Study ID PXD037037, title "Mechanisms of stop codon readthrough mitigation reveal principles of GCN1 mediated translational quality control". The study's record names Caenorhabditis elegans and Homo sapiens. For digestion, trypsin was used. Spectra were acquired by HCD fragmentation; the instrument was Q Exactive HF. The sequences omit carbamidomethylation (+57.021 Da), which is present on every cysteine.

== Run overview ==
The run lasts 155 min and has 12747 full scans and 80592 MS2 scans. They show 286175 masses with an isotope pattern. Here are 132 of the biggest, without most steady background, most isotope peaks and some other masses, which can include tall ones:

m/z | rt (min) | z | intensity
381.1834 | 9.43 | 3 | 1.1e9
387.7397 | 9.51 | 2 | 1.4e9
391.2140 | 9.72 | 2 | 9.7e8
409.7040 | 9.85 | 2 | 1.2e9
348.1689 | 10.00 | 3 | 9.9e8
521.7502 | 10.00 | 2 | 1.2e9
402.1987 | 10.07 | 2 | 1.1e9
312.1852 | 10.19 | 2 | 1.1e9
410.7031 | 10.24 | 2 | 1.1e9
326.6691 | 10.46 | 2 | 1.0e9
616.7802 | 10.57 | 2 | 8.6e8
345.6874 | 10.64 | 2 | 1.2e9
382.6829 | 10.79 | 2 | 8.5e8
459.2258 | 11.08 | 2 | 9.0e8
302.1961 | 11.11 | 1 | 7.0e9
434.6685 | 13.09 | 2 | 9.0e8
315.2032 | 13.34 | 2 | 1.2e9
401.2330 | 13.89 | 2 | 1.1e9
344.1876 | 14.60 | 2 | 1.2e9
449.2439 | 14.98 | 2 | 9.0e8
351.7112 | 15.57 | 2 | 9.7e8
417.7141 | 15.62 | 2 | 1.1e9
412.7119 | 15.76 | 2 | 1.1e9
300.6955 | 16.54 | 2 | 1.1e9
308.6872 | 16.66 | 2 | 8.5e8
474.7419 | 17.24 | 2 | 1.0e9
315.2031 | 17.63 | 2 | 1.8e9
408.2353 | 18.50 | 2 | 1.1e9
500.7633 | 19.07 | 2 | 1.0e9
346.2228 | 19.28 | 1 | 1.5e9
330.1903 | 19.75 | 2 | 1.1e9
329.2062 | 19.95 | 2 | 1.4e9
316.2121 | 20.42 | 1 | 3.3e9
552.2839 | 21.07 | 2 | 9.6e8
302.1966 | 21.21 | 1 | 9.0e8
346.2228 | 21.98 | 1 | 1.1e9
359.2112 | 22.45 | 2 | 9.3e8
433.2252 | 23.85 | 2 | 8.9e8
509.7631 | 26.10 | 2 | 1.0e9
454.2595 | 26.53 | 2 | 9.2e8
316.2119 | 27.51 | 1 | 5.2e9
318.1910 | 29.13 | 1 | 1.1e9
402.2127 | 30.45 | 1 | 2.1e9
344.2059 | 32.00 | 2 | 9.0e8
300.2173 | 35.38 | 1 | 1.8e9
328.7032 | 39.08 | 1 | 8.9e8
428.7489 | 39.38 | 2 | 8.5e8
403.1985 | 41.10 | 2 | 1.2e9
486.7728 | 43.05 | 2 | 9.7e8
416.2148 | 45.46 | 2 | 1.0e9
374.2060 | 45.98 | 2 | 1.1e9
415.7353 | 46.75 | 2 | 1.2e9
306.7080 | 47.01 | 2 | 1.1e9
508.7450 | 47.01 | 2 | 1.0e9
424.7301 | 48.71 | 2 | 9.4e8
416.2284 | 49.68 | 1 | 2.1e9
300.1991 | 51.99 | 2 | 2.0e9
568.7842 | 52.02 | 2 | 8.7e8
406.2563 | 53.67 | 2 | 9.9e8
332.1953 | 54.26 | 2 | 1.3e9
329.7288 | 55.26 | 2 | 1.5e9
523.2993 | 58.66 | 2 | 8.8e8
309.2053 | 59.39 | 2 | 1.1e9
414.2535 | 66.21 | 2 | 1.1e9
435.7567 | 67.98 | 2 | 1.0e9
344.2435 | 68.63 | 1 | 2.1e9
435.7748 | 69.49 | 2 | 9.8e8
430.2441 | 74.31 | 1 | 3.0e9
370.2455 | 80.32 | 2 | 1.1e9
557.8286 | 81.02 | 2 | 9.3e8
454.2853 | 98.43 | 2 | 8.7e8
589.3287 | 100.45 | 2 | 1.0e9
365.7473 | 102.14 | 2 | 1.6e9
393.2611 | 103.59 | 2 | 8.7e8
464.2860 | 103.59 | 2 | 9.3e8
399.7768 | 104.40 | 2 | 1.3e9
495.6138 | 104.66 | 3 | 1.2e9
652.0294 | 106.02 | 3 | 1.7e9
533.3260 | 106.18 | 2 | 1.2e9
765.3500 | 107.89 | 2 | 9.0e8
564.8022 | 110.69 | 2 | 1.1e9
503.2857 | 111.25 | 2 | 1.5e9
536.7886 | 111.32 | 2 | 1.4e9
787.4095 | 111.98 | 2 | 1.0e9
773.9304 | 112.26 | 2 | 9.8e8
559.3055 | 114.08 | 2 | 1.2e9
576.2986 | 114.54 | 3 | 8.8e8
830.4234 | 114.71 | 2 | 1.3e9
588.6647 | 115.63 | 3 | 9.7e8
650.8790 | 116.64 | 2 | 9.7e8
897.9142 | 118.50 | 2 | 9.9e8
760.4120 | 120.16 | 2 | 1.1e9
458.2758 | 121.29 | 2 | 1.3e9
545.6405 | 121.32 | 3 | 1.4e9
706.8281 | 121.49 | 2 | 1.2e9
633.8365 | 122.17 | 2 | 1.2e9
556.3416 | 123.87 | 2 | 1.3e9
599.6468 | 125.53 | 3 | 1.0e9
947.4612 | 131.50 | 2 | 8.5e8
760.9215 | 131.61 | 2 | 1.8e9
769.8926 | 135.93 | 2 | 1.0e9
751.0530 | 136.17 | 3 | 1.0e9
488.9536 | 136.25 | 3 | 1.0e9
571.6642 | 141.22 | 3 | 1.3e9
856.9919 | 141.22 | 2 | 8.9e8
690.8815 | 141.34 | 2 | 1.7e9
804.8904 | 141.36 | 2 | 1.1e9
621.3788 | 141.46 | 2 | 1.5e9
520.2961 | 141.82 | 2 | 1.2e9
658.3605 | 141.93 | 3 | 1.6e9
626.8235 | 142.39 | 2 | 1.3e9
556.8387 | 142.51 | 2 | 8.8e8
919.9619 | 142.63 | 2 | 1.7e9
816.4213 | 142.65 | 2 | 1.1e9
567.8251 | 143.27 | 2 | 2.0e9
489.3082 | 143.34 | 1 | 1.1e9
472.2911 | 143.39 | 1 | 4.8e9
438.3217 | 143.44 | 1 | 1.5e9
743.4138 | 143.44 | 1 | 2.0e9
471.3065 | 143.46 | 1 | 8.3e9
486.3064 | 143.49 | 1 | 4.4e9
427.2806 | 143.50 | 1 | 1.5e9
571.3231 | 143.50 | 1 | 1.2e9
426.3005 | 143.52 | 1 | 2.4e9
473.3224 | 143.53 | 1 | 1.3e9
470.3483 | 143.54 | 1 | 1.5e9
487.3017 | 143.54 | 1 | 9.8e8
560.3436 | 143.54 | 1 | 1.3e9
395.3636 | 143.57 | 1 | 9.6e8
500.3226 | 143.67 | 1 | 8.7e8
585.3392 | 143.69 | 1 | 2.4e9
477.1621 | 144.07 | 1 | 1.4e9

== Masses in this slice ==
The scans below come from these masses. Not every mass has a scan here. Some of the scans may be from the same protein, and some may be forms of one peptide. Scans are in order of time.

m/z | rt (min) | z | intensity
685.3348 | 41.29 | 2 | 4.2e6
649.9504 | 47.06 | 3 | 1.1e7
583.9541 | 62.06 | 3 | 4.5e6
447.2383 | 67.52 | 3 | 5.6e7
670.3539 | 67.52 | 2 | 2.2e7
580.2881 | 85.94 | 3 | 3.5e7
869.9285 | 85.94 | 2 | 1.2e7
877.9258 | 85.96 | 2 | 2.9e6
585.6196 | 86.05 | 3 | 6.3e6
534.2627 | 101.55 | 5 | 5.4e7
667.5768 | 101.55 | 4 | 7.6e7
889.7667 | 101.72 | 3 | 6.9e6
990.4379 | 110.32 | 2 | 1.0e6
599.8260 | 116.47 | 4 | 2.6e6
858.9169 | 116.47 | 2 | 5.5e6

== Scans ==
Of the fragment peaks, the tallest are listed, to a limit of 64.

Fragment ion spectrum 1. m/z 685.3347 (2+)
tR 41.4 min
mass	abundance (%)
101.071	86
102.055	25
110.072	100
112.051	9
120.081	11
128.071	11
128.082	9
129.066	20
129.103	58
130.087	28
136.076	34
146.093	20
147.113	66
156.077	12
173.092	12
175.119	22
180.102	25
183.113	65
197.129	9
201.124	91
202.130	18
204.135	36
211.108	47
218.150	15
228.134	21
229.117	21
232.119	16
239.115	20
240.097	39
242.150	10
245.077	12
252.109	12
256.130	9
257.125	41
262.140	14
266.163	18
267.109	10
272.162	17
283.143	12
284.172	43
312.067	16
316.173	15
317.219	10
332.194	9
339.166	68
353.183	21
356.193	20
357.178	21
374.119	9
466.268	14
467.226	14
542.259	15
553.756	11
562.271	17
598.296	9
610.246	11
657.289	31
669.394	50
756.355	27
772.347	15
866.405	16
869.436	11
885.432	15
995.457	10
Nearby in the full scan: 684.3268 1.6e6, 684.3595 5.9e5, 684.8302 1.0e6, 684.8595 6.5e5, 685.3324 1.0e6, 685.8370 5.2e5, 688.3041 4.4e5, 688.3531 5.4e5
Fragment matches: no ion series assigned
Peptide matches: none found

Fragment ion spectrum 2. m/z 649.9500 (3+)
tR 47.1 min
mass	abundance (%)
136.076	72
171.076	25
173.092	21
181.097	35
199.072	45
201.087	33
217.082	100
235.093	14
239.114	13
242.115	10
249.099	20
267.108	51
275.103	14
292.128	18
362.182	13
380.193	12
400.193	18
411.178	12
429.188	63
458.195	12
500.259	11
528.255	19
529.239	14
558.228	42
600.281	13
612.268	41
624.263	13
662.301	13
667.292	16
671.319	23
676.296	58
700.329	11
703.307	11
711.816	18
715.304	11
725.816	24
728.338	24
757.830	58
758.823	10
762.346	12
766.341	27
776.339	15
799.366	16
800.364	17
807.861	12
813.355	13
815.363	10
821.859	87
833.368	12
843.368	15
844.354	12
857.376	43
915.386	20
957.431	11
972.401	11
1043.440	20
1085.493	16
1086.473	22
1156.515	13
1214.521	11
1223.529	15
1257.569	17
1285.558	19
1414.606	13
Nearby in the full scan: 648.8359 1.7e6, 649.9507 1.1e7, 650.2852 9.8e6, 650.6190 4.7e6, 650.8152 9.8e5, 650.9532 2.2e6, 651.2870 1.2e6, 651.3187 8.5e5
Fragment matches: 235.093 [y2] | 776.339 [y7] | 833.368 [y8] | 292.128 [b2] | 429.188 [b3] | 558.228 [b4] | 671.319 [b5] | 800.364 [b6] | 915.386 [b7] | 458.195 [b7^2] | 700.329 [b12^2] | 757.830 [b13^2] | 821.859 [b14^2] | 857.376 [b15^2] | 217.082 [y2-H2O] | 815.363 [y8-H2O] | 275.103 [b2-NH3] | 411.178 [b3-H2O] | 813.355 [b14-NH3^2] | 173.092 [internal AE-CO] | 201.087 [internal AE] | 239.114 [internal HE-CO] | 249.099 [internal HE-H2O] | 267.108 [internal HE] | 362.182 [internal HEL-H2O] | 380.193 [internal HEL] | 400.193 [internal GRAD] | 136.076 [imm. Y]
Peptide matches:
#1 YQHELEDAEGRADQAES, firm, 99%
From: Paramyosin (unc-15, P10567)

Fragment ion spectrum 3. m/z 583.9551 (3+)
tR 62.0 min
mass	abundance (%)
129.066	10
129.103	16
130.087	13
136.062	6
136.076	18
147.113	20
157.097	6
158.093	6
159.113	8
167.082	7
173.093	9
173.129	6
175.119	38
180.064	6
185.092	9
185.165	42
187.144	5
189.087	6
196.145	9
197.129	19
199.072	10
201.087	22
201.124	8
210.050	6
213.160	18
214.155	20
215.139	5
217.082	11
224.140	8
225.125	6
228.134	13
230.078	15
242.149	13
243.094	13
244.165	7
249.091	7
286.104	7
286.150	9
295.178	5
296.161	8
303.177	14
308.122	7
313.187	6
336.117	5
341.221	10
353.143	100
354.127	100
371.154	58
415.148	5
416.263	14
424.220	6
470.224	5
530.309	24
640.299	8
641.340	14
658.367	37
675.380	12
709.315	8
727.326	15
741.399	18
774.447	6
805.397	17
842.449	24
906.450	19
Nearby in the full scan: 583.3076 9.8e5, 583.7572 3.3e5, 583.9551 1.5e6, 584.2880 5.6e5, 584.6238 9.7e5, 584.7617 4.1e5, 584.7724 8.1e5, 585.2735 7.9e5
Fragment matches: 175.119 [y1] | 303.177 [y2] | 416.263 [y3] | 530.309 [y4] | 658.367 [y5] | 805.397 [y6] | 906.450 [y7] | 242.149 [b2] | 313.187 [b3] | 158.093 [y1-NH3] | 286.150 [y2-NH3] | 641.340 [y5-NH3] | 741.399 [y6-CH4SO] | 842.449 [y7-CH4SO] | 224.140 [b2-H2O] | 225.125 [b2-NH3] | 295.178 [b3-H2O] | 296.161 [b3-NH3] | 424.220 [b4-H2O] | 640.299 [b6-H2O] | 727.326 [b7-H2O] | 214.155 [a2]
Peptide matches:
#1 QLAESESVTM(+15.99)QNLQR, firm, 99%
From: Paramyosin (unc-15, P10567)

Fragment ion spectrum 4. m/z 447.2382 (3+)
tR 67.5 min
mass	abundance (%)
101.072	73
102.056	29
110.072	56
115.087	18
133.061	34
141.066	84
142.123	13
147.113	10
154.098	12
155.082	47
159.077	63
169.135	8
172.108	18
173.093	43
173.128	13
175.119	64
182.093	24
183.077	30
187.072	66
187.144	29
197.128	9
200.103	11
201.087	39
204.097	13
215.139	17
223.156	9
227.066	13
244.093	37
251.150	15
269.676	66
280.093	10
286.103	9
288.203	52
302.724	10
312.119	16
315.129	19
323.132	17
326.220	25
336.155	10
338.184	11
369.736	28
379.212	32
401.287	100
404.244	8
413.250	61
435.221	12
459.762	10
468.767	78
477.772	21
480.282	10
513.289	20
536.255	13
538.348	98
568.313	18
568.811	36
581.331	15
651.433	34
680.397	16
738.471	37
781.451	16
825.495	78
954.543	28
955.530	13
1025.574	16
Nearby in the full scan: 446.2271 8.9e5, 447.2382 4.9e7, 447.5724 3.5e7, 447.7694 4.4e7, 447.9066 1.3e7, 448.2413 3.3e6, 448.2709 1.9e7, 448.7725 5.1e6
Fragment matches: 175.119 [y1] | 288.203 [y2] | 401.287 [y3] | 538.348 [y4] | 269.676 [y4^2] | 651.433 [y5] | 326.220 [y5^2] | 738.471 [y6] | 369.736 [y6^2] | 825.495 [y7] | 413.250 [y7^2] | 954.543 [y8] | 477.772 [y8^2] | 1025.574 [y9] | 513.289 [y9^2] | 187.072 [b2] | 315.129 [b3] | 404.244 [y7-H2O^2] | 468.767 [y8-H2O^2] | 568.313 [y10-H2O^2] | 568.811 [y10-NH3^2] | 159.077 [a2] | 172.108 [internal QA-CO] | 173.093 [internal AE-CO] | 183.077 [internal AE-H2O] | 200.103 [internal QA] | 201.087 [internal AE] | 223.156 [internal LH-CO] | 244.093 [internal DQ] | 251.150 [internal LH] | 338.184 [internal SLH] | 101.072 [imm. Q] | 102.056 [imm. E] | 110.072 [imm. H]
Peptide matches:
#1 ADQAESSLHLIR, firm, 99%
From: Paramyosin (unc-15, P10567)

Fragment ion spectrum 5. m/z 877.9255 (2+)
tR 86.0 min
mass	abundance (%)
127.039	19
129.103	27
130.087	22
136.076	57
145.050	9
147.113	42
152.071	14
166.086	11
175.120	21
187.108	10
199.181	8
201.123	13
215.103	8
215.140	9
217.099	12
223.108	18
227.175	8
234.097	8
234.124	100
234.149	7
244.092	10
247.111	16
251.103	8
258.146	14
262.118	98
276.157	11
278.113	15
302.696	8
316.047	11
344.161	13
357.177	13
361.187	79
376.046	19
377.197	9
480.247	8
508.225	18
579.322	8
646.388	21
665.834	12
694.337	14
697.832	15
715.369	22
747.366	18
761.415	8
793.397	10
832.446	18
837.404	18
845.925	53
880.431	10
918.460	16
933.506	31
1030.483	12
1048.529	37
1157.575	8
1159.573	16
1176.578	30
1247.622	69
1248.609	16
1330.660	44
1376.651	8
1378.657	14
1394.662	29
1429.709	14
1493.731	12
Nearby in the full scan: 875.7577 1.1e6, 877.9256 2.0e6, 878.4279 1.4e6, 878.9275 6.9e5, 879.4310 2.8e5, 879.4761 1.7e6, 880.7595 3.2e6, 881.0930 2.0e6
Fragment matches: 147.113 [y1] | 276.157 [y2] | 377.197 [y3] | 646.388 [y5] | 761.415 [y6] | 832.446 [y7] | 933.506 [y8] | 1048.529 [y9] | 1176.578 [y10] | 1247.622 [y11] | 1394.662 [y12] | 697.832 [y12^2] | 1493.731 [y13] | 747.366 [y13^2] | 262.118 [b2] | 361.187 [b3] | 508.225 [b4] | 1378.657 [b12] | 129.103 [y1-H2O] | 130.087 [y1-NH3] | 258.146 [y2-H2O] | 1159.573 [y10-NH3] | 1330.660 [y12-CH4SO] | 1376.651 [y12-H2O] | 665.834 [y12-CH4SO^2] | 715.369 [y13-CH4SO^2] | 344.161 [b3-NH3] | 234.124 [a2] | 845.925 [precursor-CH4SO^2] | 215.140 [internal LT] | 244.092 [internal QD] | 247.111 [internal VM(+15.99)]
Peptide matches:
#1 NFVM(+15.99)AQDTADRLTEK, firm, 99%
From: Paramyosin (unc-15, P10567)

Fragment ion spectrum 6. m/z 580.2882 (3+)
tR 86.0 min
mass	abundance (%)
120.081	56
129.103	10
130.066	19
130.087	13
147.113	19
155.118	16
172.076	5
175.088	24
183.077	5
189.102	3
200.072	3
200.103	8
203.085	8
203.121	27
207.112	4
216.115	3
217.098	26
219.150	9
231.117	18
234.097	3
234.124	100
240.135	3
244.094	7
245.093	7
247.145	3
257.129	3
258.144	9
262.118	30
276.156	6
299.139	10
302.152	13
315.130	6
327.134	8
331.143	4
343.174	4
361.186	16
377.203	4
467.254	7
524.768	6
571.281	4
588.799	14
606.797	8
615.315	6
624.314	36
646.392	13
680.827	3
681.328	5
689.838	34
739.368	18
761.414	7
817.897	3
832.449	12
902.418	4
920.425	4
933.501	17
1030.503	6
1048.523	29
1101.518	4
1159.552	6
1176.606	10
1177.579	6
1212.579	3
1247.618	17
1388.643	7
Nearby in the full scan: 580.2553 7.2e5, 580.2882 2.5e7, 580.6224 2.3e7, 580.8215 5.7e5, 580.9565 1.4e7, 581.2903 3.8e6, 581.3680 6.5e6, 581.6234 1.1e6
Against scan 5, the neutral mass is about 15.99 Da lighter. Recurring here: scan 5's y2, y3, y5, y6, y7, y8, y9 and y11. Shifted by that mass, divided by the ion's charge: that scan's y12^2 to 689.838, y13^2 to 739.368.
Fragment matches: 147.113 [y1] | 276.156 [y2] | 377.203 [y3] | 189.102 [y3^2] | 646.392 [y5] | 761.414 [y6] | 832.449 [y7] | 933.501 [y8] | 467.254 [y8^2] | 1048.523 [y9] | 524.768 [y9^2] | 588.799 [y10^2] | 1247.618 [y11] | 624.314 [y11^2] | 689.838 [y12^2] | 739.368 [y13^2] | 262.118 [b2] | 361.186 [b3] | 129.103 [y1-H2O] | 130.087 [y1-NH3] | 258.144 [y2-H2O] | 130.066 [y2-NH3^2] | 1159.552 [y10-NH3] | 615.315 [y11-H2O^2] | 680.827 [y12-H2O^2] | 681.328 [y12-NH3^2] | 245.093 [b2-NH3] | 343.174 [b3-H2O] | 234.124 [a2] | 175.088 [internal MA-CO] | 200.103 [internal AQ] | 203.085 [internal MA] | 203.121 [internal VM-CO] | 219.150 [internal FV-CO] | 231.117 [internal VM] | 244.094 [internal QD] | 247.145 [internal FV] | 302.152 [internal VMA] | 315.130 [internal AQD] | 331.143 [internal MAQ] | 120.081 [imm. F]
Peptide matches:
#1 NFVMAQDTADRLTEK, firm, 99%
From: Paramyosin (unc-15, P10567)

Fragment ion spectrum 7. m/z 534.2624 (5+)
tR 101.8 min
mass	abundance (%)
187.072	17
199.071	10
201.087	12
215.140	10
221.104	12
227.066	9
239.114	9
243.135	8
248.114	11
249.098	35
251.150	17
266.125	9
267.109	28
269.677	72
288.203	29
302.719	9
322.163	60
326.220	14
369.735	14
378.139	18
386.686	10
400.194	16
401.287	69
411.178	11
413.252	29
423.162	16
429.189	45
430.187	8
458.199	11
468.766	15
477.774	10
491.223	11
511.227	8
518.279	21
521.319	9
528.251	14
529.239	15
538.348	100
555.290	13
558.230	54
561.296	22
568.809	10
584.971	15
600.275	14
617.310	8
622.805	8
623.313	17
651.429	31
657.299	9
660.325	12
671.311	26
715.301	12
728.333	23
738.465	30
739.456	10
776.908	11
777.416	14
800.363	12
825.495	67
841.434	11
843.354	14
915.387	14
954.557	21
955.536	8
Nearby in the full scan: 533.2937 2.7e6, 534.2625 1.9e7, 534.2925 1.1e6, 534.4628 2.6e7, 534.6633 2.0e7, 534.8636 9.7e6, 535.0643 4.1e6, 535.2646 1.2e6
Compared with scan 2, this peptide measures about 719.45 Da heavier. The peaks in common include that scan's b3, b4, b5, b6, b7 and b7^2.
Fragment matches: 288.203 [y2] | 401.287 [y3] | 538.348 [y4] | 269.677 [y4^2] | 651.429 [y5] | 326.220 [y5^2] | 738.465 [y6] | 369.735 [y6^2] | 825.495 [y7] | 413.252 [y7^2] | 477.774 [y8^2] | 776.908 [y14^2] | 518.279 [y14^3] | 841.434 [y15^2] | 561.296 [y15^3] | 584.971 [y16^3] | 623.313 [y17^3] | 429.189 [b3] | 558.230 [b4] | 671.311 [b5] | 800.363 [b6] | 915.387 [b7] | 458.199 [b7^2] | 521.319 [y4-NH3] | 468.766 [y8-H2O^2] | 568.809 [y10-NH3^2] | 411.178 [b3-H2O] | 187.072 [internal DA] | 201.087 [internal AE] | 215.140 [internal EL-CO] | 239.114 [internal HE-CO] | 243.135 [internal EL] | 249.098 [internal HE-H2O] | 251.150 [internal LH] | 266.125 [internal QH] | 267.109 [internal HE] | 400.194 [internal GRAD] | 777.416 [y14^2+i]
Peptide matches:
#1 YQHELEDAEGRADQAESSLHLIR, firm, 99%
From: Paramyosin (unc-15, P10567)

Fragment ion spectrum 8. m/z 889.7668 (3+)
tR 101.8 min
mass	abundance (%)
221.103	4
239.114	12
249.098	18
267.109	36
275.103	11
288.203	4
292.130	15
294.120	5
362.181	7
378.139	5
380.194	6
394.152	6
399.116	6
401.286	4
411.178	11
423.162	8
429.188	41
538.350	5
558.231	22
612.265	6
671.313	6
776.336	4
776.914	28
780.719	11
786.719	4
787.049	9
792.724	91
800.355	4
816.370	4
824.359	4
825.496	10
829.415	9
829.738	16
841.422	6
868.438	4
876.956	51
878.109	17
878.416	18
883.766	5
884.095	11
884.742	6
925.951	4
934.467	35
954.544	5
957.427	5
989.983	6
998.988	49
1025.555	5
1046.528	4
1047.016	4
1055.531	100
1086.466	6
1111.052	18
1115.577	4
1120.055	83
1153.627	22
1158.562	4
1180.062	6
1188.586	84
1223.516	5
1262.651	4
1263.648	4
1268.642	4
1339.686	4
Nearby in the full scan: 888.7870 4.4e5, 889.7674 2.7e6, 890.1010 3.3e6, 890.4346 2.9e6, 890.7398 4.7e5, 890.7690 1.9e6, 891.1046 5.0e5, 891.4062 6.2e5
Same neutral mass as scan 7, at another charge and at about the same time. Shared peaks include scan 7's b5, b6, y2, y3, y4, y7, y14^2 and y15^2.
Fragment matches: 288.203 [y2] | 401.286 [y3] | 538.350 [y4] | 825.496 [y7] | 954.544 [y8] | 1025.555 [y9] | 1153.627 [y10] | 1268.642 [y11] | 1339.686 [y12] | 776.914 [y14^2] | 841.422 [y15^2] | 876.956 [y16^2] | 934.467 [y17^2] | 998.988 [y18^2] | 1055.531 [y19^2] | 1120.055 [y20^2] | 1188.586 [y21^2] | 792.724 [y21^3] | 292.130 [b2] | 429.188 [b3] | 558.231 [b4] | 671.313 [b5] | 800.355 [b6] | 868.438 [y16-NH3^2] | 925.951 [y17-NH3^2] | 989.983 [y18-H2O^2] | 1046.528 [y19-H2O^2] | 1047.016 [y19-NH3^2] | 1111.052 [y20-H2O^2] | 1180.062 [y21-NH3^2] | 275.103 [b2-NH3] | 411.178 [b3-H2O] | 883.766 [precursor-H2O^3] | 884.095 [precursor-NH3^3] | 239.114 [internal HE-CO] | 249.098 [internal HE-H2O] | 267.109 [internal HE] | 362.181 [internal HEL-H2O] | 380.194 [internal HEL]
Peptide matches:
#1 YQHELEDAEGRADQAESSLHLIR, firm, 99%
From: Paramyosin (unc-15, P10567)

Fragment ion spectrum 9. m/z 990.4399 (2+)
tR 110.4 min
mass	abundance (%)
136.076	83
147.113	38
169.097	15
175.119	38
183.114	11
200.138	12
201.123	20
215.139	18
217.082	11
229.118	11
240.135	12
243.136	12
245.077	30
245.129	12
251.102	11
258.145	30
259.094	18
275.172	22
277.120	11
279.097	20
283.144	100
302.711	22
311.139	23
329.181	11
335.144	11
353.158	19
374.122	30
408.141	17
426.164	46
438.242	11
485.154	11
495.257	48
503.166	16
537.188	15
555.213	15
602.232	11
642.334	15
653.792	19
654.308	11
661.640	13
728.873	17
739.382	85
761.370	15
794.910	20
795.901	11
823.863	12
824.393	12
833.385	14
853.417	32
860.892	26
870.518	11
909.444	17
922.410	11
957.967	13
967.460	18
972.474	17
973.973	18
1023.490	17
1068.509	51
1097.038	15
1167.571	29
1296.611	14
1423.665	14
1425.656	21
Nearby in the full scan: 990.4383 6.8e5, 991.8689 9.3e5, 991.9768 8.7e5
Fragment matches: 147.113 [y1] | 275.172 [y2] | 438.242 [y3] | 495.257 [y4] | 642.334 [y5] | 739.382 [y6] | 853.417 [y7] | 967.460 [y8] | 1068.509 [y9] | 1167.571 [y10] | 1296.611 [y11] | 1425.656 [y12] | 311.139 [b2] | 426.164 [b3] | 555.213 [b4] | 258.145 [y2-NH3] | 537.188 [b4-H2O] | 283.144 [a2] | 183.114 [internal VT-H2O] | 201.123 [internal VT] | 217.082 [internal DE-CO] | 229.118 [internal EV] | 245.077 [internal DE] | 245.129 [internal PF] | 251.102 [internal YD-CO] | 259.094 [internal EE] | 279.097 [internal YD] | 374.122 [internal DEE] | 408.141 [internal YDE] | 503.166 [internal DEEE] | 136.076 [imm. Y]
Peptide matches:
#1 FYDEEEVTNNPFGYQK, firm, 99%
From: Helicase ATP-binding domain-containing protein (drh-3, Q93413)

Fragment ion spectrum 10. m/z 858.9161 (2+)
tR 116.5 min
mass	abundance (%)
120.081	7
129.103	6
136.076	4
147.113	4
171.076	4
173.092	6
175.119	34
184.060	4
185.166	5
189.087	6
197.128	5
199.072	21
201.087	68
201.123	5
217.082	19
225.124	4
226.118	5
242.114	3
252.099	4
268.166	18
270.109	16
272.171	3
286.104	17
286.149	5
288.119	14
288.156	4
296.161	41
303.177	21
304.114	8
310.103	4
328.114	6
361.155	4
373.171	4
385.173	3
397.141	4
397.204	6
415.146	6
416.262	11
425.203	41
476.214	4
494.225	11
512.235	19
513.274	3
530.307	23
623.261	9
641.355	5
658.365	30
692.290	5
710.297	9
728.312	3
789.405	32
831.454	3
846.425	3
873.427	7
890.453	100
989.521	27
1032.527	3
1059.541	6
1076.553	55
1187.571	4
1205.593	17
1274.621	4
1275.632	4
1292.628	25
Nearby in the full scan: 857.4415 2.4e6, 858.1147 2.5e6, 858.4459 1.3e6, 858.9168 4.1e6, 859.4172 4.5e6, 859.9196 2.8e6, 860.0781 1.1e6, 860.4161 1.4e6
Against scan 3, the neutral mass is about 33.03 Da lighter. Recurring here: scan 3's y1, y2, y3, y4 and y5.
Fragment matches: 175.119 [y1] | 303.177 [y2] | 416.262 [y3] | 530.307 [y4] | 658.365 [y5] | 789.405 [y6] | 890.453 [y7] | 989.521 [y8] | 1076.553 [y9] | 1205.593 [y10] | 1292.628 [y11] | 225.124 [b2] | 296.161 [b3] | 425.203 [b4] | 512.235 [b5] | 728.312 [b7] | 286.149 [y2-NH3] | 513.274 [y4-NH3] | 873.427 [y7-NH3] | 1274.621 [y11-H2O] | 494.225 [b5-H2O] | 710.297 [b7-H2O] | 197.128 [a2] | 268.166 [a3] | 173.092 [internal AE-CO] | 189.087 [internal ES-CO] | 199.072 [internal ES-H2O] | 201.087 [internal AE] | 201.123 [internal VT] | 217.082 [internal ES] | 270.109 [internal AES-H2O] | 286.104 [internal SES-H2O] | 288.119 [internal AES] | 288.156 [internal SVT] | 304.114 [internal SES] | 361.155 [internal TMQ] | 1275.632 [y11-H2O+i]
Peptide matches:
#1 (-17.03)-QLAESESVTMQNLQR, firm, 99%
From: Paramyosin (unc-15, P10567)

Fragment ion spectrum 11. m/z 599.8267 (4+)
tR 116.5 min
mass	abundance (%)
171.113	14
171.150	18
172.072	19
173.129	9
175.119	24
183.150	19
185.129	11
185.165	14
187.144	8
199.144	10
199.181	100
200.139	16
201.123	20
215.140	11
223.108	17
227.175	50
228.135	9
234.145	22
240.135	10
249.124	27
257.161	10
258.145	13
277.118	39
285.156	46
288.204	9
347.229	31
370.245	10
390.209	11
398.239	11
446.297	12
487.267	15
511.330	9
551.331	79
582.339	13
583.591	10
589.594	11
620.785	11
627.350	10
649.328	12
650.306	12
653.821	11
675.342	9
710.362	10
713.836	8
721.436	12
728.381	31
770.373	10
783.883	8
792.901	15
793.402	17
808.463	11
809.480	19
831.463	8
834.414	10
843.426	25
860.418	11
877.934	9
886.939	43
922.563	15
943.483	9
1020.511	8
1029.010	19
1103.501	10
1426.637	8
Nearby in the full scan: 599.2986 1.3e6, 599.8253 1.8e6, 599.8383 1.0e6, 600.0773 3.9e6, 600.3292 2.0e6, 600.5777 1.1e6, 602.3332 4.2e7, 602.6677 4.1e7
Fragment matches: 234.145 [y2] | 347.229 [y3] | 446.297 [y4] | 627.350 [y11^2] | 728.381 [y13^2] | 792.901 [y14^2] | 843.426 [y15^2] | 886.939 [y16^2] | 943.483 [y17^2] | 1029.010 [y19^2] | 227.175 [b2] | 215.140 [y4-NH3^2] | 834.414 [y15-H2O^2] | 877.934 [y16-H2O^2] | 1020.511 [y19-NH3^2] | 199.181 [a2] | 285.156 [internal IGN] | 398.239 [internal IIGN] | 793.402 [y14^2+i]
Peptide matches:
#1 LIIGNLSTESDANRIESHVLSK, firm, 99%
From: P-type Cu(+) transporter (cua-1, G5EE14)

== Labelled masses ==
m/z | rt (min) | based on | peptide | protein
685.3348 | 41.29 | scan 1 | no label | -
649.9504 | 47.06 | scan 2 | YQHELEDAEGRADQAES | unc-15
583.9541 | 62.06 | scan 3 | QLAESESVTM(+15.99)QNLQR | unc-15
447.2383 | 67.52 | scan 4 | ADQAESSLHLIR | unc-15
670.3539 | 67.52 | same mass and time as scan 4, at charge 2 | ADQAESSLHLIR | unc-15
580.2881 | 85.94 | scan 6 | NFVMAQDTADRLTEK | unc-15
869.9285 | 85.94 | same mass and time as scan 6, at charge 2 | NFVMAQDTADRLTEK | unc-15
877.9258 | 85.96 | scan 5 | NFVM(+15.99)AQDTADRLTEK | unc-15
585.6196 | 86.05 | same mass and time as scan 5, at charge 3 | NFVM(+15.99)AQDTADRLTEK | unc-15
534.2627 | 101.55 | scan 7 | YQHELEDAEGRADQAESSLHLIR | unc-15
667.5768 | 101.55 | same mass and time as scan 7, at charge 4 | YQHELEDAEGRADQAESSLHLIR | unc-15
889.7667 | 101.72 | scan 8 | YQHELEDAEGRADQAESSLHLIR | unc-15
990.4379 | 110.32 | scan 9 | FYDEEEVTNNPFGYQK | drh-3
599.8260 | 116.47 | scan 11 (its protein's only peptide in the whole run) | LIIGNLSTESDANRIESHVLSK | cua-1 (rests on one peptide)
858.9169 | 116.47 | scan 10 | (-17.03)-QLAESESVTMQNLQR | unc-15

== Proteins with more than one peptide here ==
- Scans 2, 3, 4, 5, 6, 7, 8 and 10: 5 peptides of Paramyosin (unc-15, P10567). These scans cover residues 788-802, 809-823 and 827-849 of its 872 residues.